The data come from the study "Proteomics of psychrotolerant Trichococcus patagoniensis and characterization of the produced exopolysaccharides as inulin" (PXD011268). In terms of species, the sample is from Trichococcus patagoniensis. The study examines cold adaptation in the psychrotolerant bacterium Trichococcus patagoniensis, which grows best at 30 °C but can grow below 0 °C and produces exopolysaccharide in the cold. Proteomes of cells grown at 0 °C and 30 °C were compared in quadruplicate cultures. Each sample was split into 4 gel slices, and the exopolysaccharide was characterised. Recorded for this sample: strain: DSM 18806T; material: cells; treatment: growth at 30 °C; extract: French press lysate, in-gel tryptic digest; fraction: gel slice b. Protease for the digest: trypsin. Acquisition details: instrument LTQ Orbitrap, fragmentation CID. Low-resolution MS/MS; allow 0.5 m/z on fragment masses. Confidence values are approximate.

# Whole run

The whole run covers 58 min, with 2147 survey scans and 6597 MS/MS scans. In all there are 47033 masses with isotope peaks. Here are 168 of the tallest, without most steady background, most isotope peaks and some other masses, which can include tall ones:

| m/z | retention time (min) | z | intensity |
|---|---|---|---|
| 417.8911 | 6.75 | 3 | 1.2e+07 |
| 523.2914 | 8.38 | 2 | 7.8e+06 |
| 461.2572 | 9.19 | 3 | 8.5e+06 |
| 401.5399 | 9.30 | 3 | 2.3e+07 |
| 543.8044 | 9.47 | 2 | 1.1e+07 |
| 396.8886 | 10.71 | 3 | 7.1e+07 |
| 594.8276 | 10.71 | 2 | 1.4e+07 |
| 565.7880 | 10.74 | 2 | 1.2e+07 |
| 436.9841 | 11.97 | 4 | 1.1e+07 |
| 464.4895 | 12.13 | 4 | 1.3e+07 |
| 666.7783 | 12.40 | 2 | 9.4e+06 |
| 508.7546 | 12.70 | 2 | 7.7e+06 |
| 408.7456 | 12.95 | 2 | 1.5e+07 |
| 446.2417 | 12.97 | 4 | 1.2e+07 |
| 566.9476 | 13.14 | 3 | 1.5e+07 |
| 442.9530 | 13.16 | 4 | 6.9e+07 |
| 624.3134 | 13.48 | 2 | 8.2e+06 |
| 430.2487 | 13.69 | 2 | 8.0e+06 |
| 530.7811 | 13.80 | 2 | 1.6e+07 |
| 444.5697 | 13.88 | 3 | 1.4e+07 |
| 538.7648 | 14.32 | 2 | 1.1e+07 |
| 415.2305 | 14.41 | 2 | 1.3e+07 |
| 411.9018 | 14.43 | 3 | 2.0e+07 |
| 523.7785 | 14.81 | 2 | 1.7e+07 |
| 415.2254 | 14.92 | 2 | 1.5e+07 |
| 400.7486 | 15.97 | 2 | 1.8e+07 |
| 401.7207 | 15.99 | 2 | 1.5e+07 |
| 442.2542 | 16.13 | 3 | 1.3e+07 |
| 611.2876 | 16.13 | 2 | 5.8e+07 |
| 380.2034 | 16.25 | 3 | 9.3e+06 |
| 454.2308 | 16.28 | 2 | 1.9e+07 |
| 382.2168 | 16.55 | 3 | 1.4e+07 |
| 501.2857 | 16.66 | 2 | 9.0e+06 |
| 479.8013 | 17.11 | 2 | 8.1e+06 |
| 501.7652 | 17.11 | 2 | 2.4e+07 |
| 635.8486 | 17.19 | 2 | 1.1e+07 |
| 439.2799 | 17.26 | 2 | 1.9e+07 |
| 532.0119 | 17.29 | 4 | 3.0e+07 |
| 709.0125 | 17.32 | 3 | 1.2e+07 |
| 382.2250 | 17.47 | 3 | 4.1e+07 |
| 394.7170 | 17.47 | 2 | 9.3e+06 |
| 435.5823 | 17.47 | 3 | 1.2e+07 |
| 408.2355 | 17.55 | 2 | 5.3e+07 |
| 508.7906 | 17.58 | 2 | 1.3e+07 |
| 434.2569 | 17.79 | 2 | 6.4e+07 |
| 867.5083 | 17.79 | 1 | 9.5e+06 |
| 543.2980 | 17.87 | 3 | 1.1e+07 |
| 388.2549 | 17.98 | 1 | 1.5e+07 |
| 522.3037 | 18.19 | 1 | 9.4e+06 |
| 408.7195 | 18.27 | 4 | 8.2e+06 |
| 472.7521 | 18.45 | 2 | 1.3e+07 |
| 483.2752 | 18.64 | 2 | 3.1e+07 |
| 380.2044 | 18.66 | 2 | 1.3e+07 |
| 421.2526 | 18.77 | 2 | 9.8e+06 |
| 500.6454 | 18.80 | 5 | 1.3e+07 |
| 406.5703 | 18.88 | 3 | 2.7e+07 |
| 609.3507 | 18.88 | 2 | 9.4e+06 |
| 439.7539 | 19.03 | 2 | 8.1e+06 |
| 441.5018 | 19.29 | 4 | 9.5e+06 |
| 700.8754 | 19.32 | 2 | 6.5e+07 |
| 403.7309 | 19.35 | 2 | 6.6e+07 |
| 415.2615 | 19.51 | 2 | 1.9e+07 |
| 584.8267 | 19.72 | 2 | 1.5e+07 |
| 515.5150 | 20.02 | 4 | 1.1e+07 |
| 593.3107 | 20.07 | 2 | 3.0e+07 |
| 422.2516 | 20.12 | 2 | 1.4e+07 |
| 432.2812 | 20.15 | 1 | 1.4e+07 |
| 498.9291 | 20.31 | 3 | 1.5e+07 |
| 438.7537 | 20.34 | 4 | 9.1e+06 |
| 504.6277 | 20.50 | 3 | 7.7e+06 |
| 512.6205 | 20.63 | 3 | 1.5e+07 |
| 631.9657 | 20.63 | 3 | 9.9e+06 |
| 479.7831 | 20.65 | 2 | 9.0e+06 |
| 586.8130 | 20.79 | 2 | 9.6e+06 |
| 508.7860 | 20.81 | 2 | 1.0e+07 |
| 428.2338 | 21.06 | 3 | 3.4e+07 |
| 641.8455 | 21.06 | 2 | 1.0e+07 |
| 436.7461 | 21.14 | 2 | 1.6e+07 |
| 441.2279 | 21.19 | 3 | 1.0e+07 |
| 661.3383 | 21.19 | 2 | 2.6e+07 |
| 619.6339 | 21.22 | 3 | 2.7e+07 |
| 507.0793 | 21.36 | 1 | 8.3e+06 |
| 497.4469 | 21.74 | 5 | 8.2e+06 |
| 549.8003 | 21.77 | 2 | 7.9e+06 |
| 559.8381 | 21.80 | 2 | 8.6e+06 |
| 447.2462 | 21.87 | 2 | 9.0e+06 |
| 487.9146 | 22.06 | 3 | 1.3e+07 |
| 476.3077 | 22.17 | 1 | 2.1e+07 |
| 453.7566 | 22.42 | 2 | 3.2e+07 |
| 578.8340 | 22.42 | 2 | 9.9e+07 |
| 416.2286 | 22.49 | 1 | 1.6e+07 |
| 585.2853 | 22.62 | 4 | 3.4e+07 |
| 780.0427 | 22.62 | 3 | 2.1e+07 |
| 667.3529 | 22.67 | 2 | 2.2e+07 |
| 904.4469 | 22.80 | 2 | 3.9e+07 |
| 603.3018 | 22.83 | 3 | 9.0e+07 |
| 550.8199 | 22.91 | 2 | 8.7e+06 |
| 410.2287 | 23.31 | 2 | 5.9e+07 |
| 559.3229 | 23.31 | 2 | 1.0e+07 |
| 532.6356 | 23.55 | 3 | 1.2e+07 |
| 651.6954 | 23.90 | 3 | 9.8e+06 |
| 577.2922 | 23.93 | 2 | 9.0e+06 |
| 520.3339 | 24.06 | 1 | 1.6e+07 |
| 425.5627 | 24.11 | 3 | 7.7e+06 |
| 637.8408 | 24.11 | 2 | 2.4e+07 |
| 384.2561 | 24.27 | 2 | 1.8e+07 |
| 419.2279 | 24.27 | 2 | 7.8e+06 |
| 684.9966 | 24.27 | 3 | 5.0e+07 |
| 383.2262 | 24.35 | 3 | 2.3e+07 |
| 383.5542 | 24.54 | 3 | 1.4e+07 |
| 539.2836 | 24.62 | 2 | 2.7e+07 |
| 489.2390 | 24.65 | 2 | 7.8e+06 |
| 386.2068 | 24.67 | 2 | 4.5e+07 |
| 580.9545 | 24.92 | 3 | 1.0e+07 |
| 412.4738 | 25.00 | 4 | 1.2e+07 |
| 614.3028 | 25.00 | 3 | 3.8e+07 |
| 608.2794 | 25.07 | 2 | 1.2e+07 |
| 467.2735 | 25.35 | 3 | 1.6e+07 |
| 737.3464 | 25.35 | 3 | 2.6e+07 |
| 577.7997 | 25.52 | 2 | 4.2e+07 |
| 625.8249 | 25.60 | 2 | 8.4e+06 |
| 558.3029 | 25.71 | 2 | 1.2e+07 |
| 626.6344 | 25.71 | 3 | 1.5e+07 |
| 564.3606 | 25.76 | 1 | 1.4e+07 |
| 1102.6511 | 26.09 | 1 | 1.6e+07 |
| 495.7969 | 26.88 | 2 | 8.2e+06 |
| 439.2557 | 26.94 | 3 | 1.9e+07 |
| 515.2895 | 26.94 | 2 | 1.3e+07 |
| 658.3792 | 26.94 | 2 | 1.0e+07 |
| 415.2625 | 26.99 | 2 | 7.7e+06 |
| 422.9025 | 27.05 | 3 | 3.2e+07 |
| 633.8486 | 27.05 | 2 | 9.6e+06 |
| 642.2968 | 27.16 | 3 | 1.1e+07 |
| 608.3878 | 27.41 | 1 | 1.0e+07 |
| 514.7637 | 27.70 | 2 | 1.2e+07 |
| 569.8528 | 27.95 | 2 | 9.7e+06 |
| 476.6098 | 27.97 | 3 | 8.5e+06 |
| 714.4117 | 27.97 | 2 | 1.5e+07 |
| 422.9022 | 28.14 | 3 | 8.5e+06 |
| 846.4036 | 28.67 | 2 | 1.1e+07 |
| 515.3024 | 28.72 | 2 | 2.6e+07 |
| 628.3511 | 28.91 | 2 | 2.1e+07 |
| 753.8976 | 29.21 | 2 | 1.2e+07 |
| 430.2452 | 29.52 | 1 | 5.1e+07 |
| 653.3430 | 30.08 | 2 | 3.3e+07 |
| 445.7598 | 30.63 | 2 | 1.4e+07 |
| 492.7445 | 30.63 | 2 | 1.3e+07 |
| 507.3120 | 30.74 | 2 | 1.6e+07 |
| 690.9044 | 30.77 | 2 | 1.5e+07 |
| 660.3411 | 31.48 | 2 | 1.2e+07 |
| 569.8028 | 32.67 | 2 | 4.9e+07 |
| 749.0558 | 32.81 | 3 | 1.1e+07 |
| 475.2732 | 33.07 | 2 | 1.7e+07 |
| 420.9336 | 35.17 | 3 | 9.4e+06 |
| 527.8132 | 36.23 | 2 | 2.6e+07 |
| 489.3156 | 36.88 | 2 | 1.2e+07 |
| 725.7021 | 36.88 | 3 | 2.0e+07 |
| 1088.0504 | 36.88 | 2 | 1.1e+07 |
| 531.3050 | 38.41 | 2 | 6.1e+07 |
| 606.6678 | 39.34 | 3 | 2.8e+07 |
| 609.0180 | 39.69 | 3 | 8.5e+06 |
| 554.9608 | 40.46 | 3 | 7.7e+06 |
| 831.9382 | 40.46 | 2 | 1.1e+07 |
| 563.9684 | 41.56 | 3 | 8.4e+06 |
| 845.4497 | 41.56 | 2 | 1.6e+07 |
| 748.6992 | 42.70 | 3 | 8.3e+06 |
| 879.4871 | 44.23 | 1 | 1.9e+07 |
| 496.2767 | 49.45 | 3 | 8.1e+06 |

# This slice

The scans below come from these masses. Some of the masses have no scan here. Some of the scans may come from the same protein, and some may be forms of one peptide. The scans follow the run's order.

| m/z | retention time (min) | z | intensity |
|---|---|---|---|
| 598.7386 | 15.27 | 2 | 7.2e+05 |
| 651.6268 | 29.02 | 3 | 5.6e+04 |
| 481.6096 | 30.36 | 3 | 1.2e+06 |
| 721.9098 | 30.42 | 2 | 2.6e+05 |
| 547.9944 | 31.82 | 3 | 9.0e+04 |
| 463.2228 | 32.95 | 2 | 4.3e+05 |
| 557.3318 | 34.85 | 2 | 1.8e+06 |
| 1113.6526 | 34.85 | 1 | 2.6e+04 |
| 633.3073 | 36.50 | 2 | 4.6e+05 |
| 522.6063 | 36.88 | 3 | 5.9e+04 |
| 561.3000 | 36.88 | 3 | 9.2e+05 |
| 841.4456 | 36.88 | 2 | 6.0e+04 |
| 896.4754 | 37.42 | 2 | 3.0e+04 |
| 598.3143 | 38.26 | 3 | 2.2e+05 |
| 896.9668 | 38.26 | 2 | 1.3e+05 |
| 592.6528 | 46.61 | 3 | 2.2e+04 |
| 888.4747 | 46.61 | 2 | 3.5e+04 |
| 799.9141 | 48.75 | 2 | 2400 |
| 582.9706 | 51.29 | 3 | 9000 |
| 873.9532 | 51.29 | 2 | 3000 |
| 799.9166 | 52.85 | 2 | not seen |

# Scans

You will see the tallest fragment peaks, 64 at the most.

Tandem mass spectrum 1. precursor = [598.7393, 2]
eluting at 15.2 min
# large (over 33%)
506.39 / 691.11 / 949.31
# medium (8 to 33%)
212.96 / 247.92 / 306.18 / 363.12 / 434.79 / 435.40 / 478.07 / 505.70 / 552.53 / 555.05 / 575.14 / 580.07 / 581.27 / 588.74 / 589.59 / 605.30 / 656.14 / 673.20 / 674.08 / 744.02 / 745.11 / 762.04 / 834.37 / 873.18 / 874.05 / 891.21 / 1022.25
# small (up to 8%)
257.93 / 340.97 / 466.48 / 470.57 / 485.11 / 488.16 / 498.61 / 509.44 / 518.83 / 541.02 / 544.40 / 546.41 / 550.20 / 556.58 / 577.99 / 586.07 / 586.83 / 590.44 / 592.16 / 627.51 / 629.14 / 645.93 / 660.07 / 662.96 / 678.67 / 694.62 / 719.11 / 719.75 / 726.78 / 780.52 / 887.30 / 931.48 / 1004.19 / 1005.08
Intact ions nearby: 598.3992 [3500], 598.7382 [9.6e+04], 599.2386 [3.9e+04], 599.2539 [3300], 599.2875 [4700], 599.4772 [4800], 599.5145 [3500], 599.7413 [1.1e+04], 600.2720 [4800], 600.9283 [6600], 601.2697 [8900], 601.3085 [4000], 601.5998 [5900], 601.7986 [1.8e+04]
Fragment assignments: y2 +MR at 306.18; y4 +AE at 506.39; y5 +V at 605.30; y6 +N at 719.11; y7 +D at 834.37; y8 +D at 949.31; y9(2+) +C[Carbamidomethyl] at 555.05; b2 +SC[Carbamidomethyl] at 247.92; b3 +D at 363.12; b4 +D at 478.07; b5 +N at 592.16; b6 +V at 691.11; b7 +A at 762.04; b8 +E at 891.21; b9 +M at 1022.25; y4-H2O at 488.16; b5-NH3 at 575.14; b6-H2O at 673.20; b6-NH3 at 674.08; b7-NH3 at 745.11; b8-H2O at 873.18; b8-NH3 at 874.05; b9-H2O at 1004.19; parent-H2O(2+) at 589.59; b9-H2O+i at 1005.08
Sequences that fit:
* SC[Carbamidomethyl]DDNVAEMR (confidence 99%)
Source protein: Aminotransferase (C8U37_103100, A0A2T5IPG3)

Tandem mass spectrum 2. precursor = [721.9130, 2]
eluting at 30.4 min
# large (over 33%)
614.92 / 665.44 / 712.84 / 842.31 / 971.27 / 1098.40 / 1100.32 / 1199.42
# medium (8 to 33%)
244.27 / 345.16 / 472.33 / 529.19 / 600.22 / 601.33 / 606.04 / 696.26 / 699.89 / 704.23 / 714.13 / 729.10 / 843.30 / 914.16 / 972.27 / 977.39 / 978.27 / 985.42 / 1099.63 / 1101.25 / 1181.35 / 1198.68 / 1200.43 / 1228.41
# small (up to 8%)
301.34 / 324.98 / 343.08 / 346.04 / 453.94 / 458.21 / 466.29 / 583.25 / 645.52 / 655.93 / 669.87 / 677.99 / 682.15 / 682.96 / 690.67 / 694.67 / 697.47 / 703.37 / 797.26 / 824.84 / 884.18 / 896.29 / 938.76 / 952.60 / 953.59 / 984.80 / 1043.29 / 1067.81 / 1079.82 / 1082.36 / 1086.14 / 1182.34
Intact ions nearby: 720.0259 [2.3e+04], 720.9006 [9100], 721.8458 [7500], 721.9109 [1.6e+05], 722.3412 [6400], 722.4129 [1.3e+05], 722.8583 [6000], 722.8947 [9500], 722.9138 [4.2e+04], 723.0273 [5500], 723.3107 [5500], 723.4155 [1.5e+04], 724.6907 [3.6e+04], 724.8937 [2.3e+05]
Fragment assignments: y2 +PK at 244.27; y3 +T at 345.16; y4 +I at 458.21; y5 +A at 529.19; y6 +A at 600.22; y7 +E at 729.10; y8 +L at 842.31; y9 +E at 971.27; y10 +E at 1100.32; y11 +K at 1228.41; y11(2+) at 614.92; y12(2+) +T at 665.44; b3 +LTK at 343.08; b4 +E at 472.33; b6 +EL at 714.13; b8 +EA at 914.16; b9 +A at 985.42; b10 +I at 1098.40; b11 +T at 1199.42; y10-H2O at 1082.36; b3-H2O at 324.98; b4-H2O at 453.94; b6-H2O at 696.26; b8-H2O at 896.29; b11-H2O at 1181.35; parent-H2O(2+) at 712.84; y9+i at 972.27; y10+i at 1101.25; b11+i at 1200.43
Sequences that fit:
* LTKEELEAAITPK (confidence 99%)
Source protein: Aminotransferase (C8U37_103100, A0A2T5IPG3)

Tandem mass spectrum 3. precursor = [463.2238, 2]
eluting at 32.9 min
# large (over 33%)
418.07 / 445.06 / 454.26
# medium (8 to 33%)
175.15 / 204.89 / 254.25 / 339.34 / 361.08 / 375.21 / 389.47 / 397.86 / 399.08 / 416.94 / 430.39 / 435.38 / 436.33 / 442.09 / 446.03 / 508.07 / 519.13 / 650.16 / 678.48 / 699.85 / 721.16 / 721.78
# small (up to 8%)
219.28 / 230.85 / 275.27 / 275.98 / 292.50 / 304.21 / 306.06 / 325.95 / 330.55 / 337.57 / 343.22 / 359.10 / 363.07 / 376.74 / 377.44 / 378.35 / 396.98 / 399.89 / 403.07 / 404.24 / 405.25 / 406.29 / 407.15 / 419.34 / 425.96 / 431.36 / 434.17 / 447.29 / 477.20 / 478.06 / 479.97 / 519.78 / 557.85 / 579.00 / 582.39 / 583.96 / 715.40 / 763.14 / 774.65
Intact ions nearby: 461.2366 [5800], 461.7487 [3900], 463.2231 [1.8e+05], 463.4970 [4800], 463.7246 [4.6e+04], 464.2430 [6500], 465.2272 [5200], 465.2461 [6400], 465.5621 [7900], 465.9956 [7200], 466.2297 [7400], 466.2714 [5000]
Fragment assignments: y1 +R at 175.15; y2 +W at 361.08; y3 +G at 418.07; y4 +T at 519.13; y5 +M at 650.16; y6 +A at 721.16; b2 +GF at 204.89; b3 +A at 275.98; b5 +MT at 508.07; parent-H2O(2+) at 454.26
Sequences that fit:
* GFAMTGWR (confidence 99%)
Source protein: Aminotransferase (C8U37_103100, A0A2T5IPG3)

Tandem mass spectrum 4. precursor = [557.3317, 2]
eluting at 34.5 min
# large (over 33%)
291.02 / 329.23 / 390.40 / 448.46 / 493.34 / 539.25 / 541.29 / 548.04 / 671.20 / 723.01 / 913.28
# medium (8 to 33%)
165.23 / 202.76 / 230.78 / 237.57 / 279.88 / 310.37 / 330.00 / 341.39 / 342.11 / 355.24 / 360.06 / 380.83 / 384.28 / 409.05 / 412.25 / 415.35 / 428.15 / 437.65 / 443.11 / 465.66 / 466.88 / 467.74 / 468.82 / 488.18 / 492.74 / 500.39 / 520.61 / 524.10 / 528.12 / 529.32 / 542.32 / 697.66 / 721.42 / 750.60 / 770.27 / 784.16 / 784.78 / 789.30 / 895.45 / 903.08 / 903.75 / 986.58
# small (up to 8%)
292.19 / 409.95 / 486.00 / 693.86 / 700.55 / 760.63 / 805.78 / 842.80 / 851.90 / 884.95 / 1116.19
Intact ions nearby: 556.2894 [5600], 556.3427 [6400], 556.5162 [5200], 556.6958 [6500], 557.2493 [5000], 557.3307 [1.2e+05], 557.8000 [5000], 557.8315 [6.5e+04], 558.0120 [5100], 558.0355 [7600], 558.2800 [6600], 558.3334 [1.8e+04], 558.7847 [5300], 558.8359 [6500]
Fragment assignments: y3 +GSK at 291.02; y4 +V at 390.40; y7 +PAI at 671.20; y8 +I at 784.16; y9 +E at 913.28; b4 at 443.11; y5-NH3 at 486.00; y9-H2O at 895.45; parent-H2O(2+) at 548.04
Sequences that fit:
* SLEIPAIVGSK (confidence 98%)
Source protein: Phosphoenolpyruvate-protein phosphotransferase (C8U37_10192, A0A2T5IR09)

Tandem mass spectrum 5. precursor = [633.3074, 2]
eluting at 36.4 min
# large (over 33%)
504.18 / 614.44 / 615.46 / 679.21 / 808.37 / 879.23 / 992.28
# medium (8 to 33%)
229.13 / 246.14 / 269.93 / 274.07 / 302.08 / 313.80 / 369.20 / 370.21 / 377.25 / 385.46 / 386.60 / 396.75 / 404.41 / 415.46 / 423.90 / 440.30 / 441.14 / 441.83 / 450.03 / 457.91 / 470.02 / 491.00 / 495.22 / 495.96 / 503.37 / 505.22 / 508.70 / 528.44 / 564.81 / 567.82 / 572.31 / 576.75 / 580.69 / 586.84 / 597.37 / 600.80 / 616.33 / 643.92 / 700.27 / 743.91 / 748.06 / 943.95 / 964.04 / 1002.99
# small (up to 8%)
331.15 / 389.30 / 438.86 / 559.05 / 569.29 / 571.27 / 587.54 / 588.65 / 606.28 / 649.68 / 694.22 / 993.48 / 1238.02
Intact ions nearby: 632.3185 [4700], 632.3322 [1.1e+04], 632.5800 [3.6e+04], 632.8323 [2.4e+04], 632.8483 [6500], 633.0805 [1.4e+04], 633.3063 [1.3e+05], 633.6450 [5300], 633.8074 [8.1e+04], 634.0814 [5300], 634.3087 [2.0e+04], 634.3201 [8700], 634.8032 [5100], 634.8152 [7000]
Fragment assignments: y5 at 679.21; y6 +E at 808.37; y7 +A at 879.23; y8 +L at 992.28; y9(2+) +C[Carbamidomethyl] at 576.75; b2 +IC[Carbamidomethyl] at 274.07; b4 +LA at 457.91; y5-H2O(2+) at 331.15; b3-H2O at 369.20; b5-H2O at 569.29; a2 at 246.14; a5 at 559.05; y7(2+) or b4-H2O at 440.30
Sequences that fit:
* IC[Carbamidomethyl]LAEPEMFR (confidence 99%)
Source protein: Phosphoenolpyruvate-protein phosphotransferase (C8U37_10192, A0A2T5IR09)

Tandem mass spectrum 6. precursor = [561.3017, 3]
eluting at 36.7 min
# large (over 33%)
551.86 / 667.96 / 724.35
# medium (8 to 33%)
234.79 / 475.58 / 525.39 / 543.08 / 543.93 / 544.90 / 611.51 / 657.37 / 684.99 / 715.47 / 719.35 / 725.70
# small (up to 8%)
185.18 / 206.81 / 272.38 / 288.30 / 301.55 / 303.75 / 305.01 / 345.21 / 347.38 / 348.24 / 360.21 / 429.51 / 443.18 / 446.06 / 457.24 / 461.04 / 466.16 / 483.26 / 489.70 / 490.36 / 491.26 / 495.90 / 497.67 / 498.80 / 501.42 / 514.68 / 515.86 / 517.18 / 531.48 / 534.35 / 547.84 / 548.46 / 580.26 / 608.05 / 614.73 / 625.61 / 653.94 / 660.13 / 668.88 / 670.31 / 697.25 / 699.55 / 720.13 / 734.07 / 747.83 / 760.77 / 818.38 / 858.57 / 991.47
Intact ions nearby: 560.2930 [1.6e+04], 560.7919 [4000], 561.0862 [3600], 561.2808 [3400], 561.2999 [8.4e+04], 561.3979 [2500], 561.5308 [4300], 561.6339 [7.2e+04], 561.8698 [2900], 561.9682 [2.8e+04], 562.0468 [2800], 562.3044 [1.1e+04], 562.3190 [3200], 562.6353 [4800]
Fragment assignments: y8 at 991.47; y10(2+) +TE at 611.51; y11(2+) +L at 667.96; y12(2+) +L at 724.35; b3 +AYL at 348.24; y12-H2O(2+) at 715.47; y9-H2O(2+) or b10(2+) at 551.86
Sequences that fit:
* AYLLTEPDLSFEKR (confidence 90%)
Source protein: Phosphoenolpyruvate-protein phosphotransferase (C8U37_10192, A0A2T5IR09)

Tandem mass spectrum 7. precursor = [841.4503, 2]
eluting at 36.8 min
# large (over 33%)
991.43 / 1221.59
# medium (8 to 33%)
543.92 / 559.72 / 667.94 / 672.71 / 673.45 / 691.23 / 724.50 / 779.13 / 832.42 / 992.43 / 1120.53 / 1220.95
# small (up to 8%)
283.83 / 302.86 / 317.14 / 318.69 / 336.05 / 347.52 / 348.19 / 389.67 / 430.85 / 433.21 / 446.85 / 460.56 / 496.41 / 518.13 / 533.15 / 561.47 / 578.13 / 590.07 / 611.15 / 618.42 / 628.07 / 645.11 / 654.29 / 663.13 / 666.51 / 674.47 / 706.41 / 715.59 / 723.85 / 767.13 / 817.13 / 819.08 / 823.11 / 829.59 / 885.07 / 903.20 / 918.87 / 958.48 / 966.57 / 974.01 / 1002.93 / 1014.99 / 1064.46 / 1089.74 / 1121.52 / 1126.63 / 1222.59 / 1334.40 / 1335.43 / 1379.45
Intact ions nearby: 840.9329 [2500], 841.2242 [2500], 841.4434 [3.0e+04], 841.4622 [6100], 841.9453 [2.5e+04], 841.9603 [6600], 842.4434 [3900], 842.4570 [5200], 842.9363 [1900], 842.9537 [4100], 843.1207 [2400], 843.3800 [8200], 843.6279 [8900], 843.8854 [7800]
The same neutral mass as scan 6, in a different charge state and at about the same time. The peaks in common include that scan's b3, y8, y10(2+), y11(2+) and y12(2+).
Fragment assignments: y6 at 779.13; y8 +PD at 991.43; y9 +E at 1120.53; y10 +T at 1221.59; y10(2+) at 611.15; y11(2+) +L at 667.94; y12(2+) +L at 724.50; b3 +AYL at 348.19; b6 +LTE at 691.23; b8 +PD at 903.20; b12 at 1379.45; b6-H2O at 673.45; a4 at 433.21; a6 at 663.13; parent-H2O(2+) at 832.42; b6-H2O+i at 674.47; y8+i at 992.43; y9+i at 1121.52
Sequences that fit:
* AYLLTEPDLSFEKR (confidence 99%)
Source protein: Phosphoenolpyruvate-protein phosphotransferase (C8U37_10192, A0A2T5IR09)

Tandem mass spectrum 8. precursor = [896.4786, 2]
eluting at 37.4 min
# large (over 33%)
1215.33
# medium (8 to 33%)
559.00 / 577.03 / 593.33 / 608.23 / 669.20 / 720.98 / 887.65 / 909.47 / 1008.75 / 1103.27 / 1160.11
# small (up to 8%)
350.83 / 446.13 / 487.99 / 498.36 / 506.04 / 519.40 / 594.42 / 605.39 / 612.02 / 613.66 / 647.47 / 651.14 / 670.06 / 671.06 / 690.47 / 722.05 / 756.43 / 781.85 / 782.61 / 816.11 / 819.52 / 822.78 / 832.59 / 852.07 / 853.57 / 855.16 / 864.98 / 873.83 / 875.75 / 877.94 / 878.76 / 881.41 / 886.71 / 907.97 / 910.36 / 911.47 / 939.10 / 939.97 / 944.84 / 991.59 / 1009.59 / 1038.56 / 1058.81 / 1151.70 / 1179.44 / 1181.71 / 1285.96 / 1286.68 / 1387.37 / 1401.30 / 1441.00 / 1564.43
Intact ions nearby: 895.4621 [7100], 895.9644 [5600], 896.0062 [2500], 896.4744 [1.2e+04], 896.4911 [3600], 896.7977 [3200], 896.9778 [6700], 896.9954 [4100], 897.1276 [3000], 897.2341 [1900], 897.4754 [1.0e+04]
Fragment assignments: y10 at 1215.33; y10(2+) at 608.23; y12 +TA at 1387.37; b5 at 506.04; b6 +A at 577.03; b13 at 1401.30; y13-H2O(2+) at 720.98; b5-H2O at 487.99; b6-H2O at 559.00
Sequences that fit:
* LGYATAPPIIM[Oxidation]EQMIK (confidence 85%)
Source protein: Aminotransferase (C8U37_103100, A0A2T5IPG3)

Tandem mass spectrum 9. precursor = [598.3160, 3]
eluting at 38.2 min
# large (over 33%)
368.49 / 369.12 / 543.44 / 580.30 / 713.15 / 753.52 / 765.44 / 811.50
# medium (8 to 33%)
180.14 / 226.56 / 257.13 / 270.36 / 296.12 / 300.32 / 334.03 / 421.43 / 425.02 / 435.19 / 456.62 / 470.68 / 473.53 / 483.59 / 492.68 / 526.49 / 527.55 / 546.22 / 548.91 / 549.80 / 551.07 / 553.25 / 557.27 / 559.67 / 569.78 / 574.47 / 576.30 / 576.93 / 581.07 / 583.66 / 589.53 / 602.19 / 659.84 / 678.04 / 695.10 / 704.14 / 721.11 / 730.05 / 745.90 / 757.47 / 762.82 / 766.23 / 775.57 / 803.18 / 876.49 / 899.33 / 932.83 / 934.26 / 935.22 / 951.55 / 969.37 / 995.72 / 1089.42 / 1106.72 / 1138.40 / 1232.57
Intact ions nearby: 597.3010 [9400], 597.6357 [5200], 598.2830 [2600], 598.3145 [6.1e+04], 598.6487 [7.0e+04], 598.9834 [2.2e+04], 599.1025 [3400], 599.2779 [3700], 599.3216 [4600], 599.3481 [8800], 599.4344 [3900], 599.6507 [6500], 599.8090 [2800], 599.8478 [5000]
Fragment assignments: y3 +FIR at 435.19; y7 at 765.44; y9 +GE at 951.55; y14(2+) at 713.15; y15(2+) +V at 762.82; y16(2+) +V at 811.50; b4 at 369.12; b10 at 899.33; b16(2+) at 753.52
Sequences that fit:
* VAVVPGTAFGESGEGFIR (confidence 99%)
Source protein: Aminotransferase (C8U37_103100, A0A2T5IPG3)

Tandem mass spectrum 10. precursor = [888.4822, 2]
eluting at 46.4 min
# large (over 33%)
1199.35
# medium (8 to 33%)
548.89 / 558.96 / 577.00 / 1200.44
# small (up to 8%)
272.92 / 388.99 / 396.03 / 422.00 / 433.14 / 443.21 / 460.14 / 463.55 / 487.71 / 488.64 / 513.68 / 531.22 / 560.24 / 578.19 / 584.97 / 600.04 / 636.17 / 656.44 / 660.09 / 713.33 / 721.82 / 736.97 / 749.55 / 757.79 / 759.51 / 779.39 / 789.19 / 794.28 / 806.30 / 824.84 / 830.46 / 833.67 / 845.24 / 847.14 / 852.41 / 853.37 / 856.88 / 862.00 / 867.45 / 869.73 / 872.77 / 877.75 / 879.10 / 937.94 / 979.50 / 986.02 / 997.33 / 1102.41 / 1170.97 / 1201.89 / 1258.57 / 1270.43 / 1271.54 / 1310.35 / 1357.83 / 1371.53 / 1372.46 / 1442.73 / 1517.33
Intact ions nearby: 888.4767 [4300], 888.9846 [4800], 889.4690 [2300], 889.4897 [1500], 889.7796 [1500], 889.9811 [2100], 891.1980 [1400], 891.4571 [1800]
Relative to scan 8, this peptide measures about 15.99 Da lighter. The peaks in common include that scan's b6. Moved by the same mass: that scan's y10 to 1199.35, y12 to 1371.53.
Fragment assignments: y9 at 1102.41; y10 +P at 1199.35; y11 +A at 1270.43; y11(2+) at 636.17; y12 +T at 1371.53; y13(2+) +A at 721.82; b6 at 577.00; b10 at 997.33; y14-H2O(2+) at 794.28; b6-H2O at 558.96; b6+i at 578.19; y10+i at 1200.44; y11+i at 1271.54
Sequences that fit:
* LGYATAPPIIMEQMIK (confidence 90%)
Source protein: Aminotransferase (C8U37_103100, A0A2T5IPG3)

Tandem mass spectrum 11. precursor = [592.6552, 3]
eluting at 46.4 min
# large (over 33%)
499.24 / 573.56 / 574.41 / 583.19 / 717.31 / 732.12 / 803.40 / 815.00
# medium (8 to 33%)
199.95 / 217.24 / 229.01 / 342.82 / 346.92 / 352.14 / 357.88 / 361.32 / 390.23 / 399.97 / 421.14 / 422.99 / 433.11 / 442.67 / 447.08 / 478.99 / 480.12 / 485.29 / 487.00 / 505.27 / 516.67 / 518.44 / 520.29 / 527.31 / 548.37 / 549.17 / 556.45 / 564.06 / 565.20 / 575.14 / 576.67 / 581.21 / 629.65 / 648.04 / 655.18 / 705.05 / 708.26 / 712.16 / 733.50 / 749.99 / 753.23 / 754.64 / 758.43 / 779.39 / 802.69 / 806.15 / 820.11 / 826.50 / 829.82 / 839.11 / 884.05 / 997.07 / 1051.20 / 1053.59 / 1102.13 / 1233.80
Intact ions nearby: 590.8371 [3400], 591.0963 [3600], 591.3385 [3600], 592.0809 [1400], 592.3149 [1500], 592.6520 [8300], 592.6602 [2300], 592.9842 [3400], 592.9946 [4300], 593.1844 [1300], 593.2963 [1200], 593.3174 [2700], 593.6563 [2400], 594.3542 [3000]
Fragment assignments: y6 at 779.39; y6(2+) at 390.23; y14(2+) at 803.40; b9(2+) at 442.67; b10(2+) +I at 499.24; b11(2+) +M at 565.20; b12(2+) +E at 629.65; b14-H2O(2+) at 749.99
Sequences that fit:
* LGYATAPPIIMEQMIK (confidence 90%)
Source protein: Aminotransferase (C8U37_103100, A0A2T5IPG3)

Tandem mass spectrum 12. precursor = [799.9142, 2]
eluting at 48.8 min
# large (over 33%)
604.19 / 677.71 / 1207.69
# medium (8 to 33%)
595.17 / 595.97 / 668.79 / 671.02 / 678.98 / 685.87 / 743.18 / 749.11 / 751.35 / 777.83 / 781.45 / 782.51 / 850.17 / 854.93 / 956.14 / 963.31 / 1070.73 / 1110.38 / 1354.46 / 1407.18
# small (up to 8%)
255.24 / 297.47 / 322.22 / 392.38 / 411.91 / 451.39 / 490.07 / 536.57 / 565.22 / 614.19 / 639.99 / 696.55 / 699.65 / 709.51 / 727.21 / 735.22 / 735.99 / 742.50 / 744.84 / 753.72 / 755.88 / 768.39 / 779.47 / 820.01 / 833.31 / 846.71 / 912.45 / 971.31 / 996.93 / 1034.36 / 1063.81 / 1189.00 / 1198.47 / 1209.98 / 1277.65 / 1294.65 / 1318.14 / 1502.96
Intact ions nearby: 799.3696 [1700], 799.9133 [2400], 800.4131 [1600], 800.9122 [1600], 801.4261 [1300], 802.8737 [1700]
Fragment assignments: y2 +FR at 322.22; y4 +NE at 565.22; y7 +ATL at 850.17; y8 +I at 963.31; y9 +M[Oxidation] at 1110.38; y10 +P at 1207.69; y10(2+) at 604.19; y11 +F at 1354.46; y11(2+) at 677.71; y12(2+) +M at 743.18; b6 at 749.11; b9 +ATL at 1034.36; b11 +NE at 1277.65; y7-NH3 at 833.31; y10-H2O(2+) at 595.17; y11-H2O(2+) at 668.79
Sequences that fit:
* IMFPM[Oxidation]IATLNEFR (confidence 99%)
Source protein: Phosphoenolpyruvate-protein phosphotransferase (C8U37_10192, A0A2T5IR09)

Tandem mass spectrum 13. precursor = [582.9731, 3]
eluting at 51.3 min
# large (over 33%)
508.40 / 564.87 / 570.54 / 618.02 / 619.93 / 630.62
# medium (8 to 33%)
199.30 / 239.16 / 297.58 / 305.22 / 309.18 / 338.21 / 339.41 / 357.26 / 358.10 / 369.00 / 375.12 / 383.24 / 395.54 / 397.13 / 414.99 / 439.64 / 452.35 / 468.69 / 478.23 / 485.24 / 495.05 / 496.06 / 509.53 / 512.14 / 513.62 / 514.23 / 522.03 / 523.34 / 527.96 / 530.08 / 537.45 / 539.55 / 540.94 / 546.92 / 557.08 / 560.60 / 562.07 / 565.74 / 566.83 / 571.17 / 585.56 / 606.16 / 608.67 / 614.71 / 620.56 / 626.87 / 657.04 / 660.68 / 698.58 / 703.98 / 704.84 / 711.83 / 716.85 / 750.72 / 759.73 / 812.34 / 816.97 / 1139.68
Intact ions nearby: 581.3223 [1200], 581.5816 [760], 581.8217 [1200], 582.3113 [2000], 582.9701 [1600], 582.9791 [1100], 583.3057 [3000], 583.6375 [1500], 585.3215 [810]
Fragment assignments: y2 +YR at 338.21; y4 +GL at 508.40; y8(2+) at 439.64; b4 at 414.99; b5 +V at 514.23; b8 +IAN at 812.34; b12(2+) at 570.54; b13(2+) +V at 620.56; b4-H2O at 397.13; y4+i at 509.53
Sequences that fit:
* DLEGVIANGAEAVGLYR (confidence 99%)
Source protein: Phosphoenolpyruvate-protein phosphotransferase (C8U37_10192, A0A2T5IR09)

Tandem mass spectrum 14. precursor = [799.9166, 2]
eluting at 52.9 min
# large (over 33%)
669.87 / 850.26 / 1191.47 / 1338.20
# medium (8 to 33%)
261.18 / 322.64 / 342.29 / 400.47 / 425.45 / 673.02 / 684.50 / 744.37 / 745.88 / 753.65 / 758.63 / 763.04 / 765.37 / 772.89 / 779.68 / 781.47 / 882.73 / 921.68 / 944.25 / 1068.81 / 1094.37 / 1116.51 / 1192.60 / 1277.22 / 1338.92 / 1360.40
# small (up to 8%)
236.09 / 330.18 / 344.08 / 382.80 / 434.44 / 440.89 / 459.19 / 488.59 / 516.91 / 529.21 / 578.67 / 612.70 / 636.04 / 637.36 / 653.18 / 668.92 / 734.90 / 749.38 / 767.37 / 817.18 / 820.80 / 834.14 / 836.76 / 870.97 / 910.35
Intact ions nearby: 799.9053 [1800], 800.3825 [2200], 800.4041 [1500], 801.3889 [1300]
Fragment assignments: y7 at 850.26; y7(2+) at 425.45; y9 +MI at 1094.37; y10 +P at 1191.47; y11 +F at 1338.20; y11(2+) at 669.87; b2 +IM[Oxidation] at 261.18; b5 +FPM at 636.04; b6 +I at 749.38; y10+i at 1192.60
Sequences that fit:
* IM[Oxidation]FPMIATLNEFR (confidence 99%)
Source protein: Phosphoenolpyruvate-protein phosphotransferase (C8U37_10192, A0A2T5IR09)

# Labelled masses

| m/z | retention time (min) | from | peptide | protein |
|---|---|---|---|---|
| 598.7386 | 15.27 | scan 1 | SC[Carbamidomethyl]DDNVAEMR | Aminotransferase (A0A2T5IPG3) |
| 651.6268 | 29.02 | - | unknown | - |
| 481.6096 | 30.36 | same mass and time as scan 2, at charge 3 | LTKEELEAAITPK | Aminotransferase (A0A2T5IPG3) |
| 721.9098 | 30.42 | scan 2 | LTKEELEAAITPK | Aminotransferase (A0A2T5IPG3) |
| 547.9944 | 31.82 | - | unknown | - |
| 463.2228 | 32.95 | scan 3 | GFAMTGWR | Aminotransferase (A0A2T5IPG3) |
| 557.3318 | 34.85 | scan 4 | SLEIPAIVGSK | Phosphoenolpyruvate-protein phosphotransferase (A0A2T5IR09) |
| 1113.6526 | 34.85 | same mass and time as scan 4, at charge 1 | SLEIPAIVGSK | Phosphoenolpyruvate-protein phosphotransferase (A0A2T5IR09) |
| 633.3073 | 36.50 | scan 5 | IC[Carbamidomethyl]LAEPEMFR | Phosphoenolpyruvate-protein phosphotransferase (A0A2T5IR09) |
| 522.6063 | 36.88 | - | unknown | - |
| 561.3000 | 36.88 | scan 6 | AYLLTEPDLSFEKR | Phosphoenolpyruvate-protein phosphotransferase (A0A2T5IR09) |
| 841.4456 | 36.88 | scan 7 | AYLLTEPDLSFEKR | Phosphoenolpyruvate-protein phosphotransferase (A0A2T5IR09) |
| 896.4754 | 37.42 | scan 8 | LGYATAPPIIM[Oxidation]EQMIK | Aminotransferase (A0A2T5IPG3) |
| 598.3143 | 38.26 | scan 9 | VAVVPGTAFGESGEGFIR | Aminotransferase (A0A2T5IPG3) |
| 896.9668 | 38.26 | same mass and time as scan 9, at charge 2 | VAVVPGTAFGESGEGFIR | Aminotransferase (A0A2T5IPG3) |
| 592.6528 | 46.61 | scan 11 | LGYATAPPIIMEQMIK | Aminotransferase (A0A2T5IPG3) |
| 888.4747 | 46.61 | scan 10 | LGYATAPPIIMEQMIK | Aminotransferase (A0A2T5IPG3) |
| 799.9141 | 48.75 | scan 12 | IMFPM[Oxidation]IATLNEFR | Phosphoenolpyruvate-protein phosphotransferase (A0A2T5IR09) |
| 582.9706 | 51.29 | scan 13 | DLEGVIANGAEAVGLYR | Phosphoenolpyruvate-protein phosphotransferase (A0A2T5IR09) |
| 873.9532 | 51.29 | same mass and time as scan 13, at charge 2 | DLEGVIANGAEAVGLYR | Phosphoenolpyruvate-protein phosphotransferase (A0A2T5IR09) |
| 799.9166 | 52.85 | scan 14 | IM[Oxidation]FPMIATLNEFR | Phosphoenolpyruvate-protein phosphotransferase (A0A2T5IR09) |

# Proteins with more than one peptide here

- Scans 1, 2, 3, 8, 9, 10 and 11: 5 peptides of Aminotransferase (C8U37_103100, A0A2T5IPG3). These scans cover residues 150-162, 235-258, 281-290 and 344-361 of its 393 residues.
- Scans 4, 5, 6, 7, 12, 13 and 14: 5 peptides of Phosphoenolpyruvate-protein phosphotransferase (C8U37_10192, A0A2T5IR09). These scans cover residues 19-32, 198-208, 282-298, 364-373 and 390-402 of its 577 residues.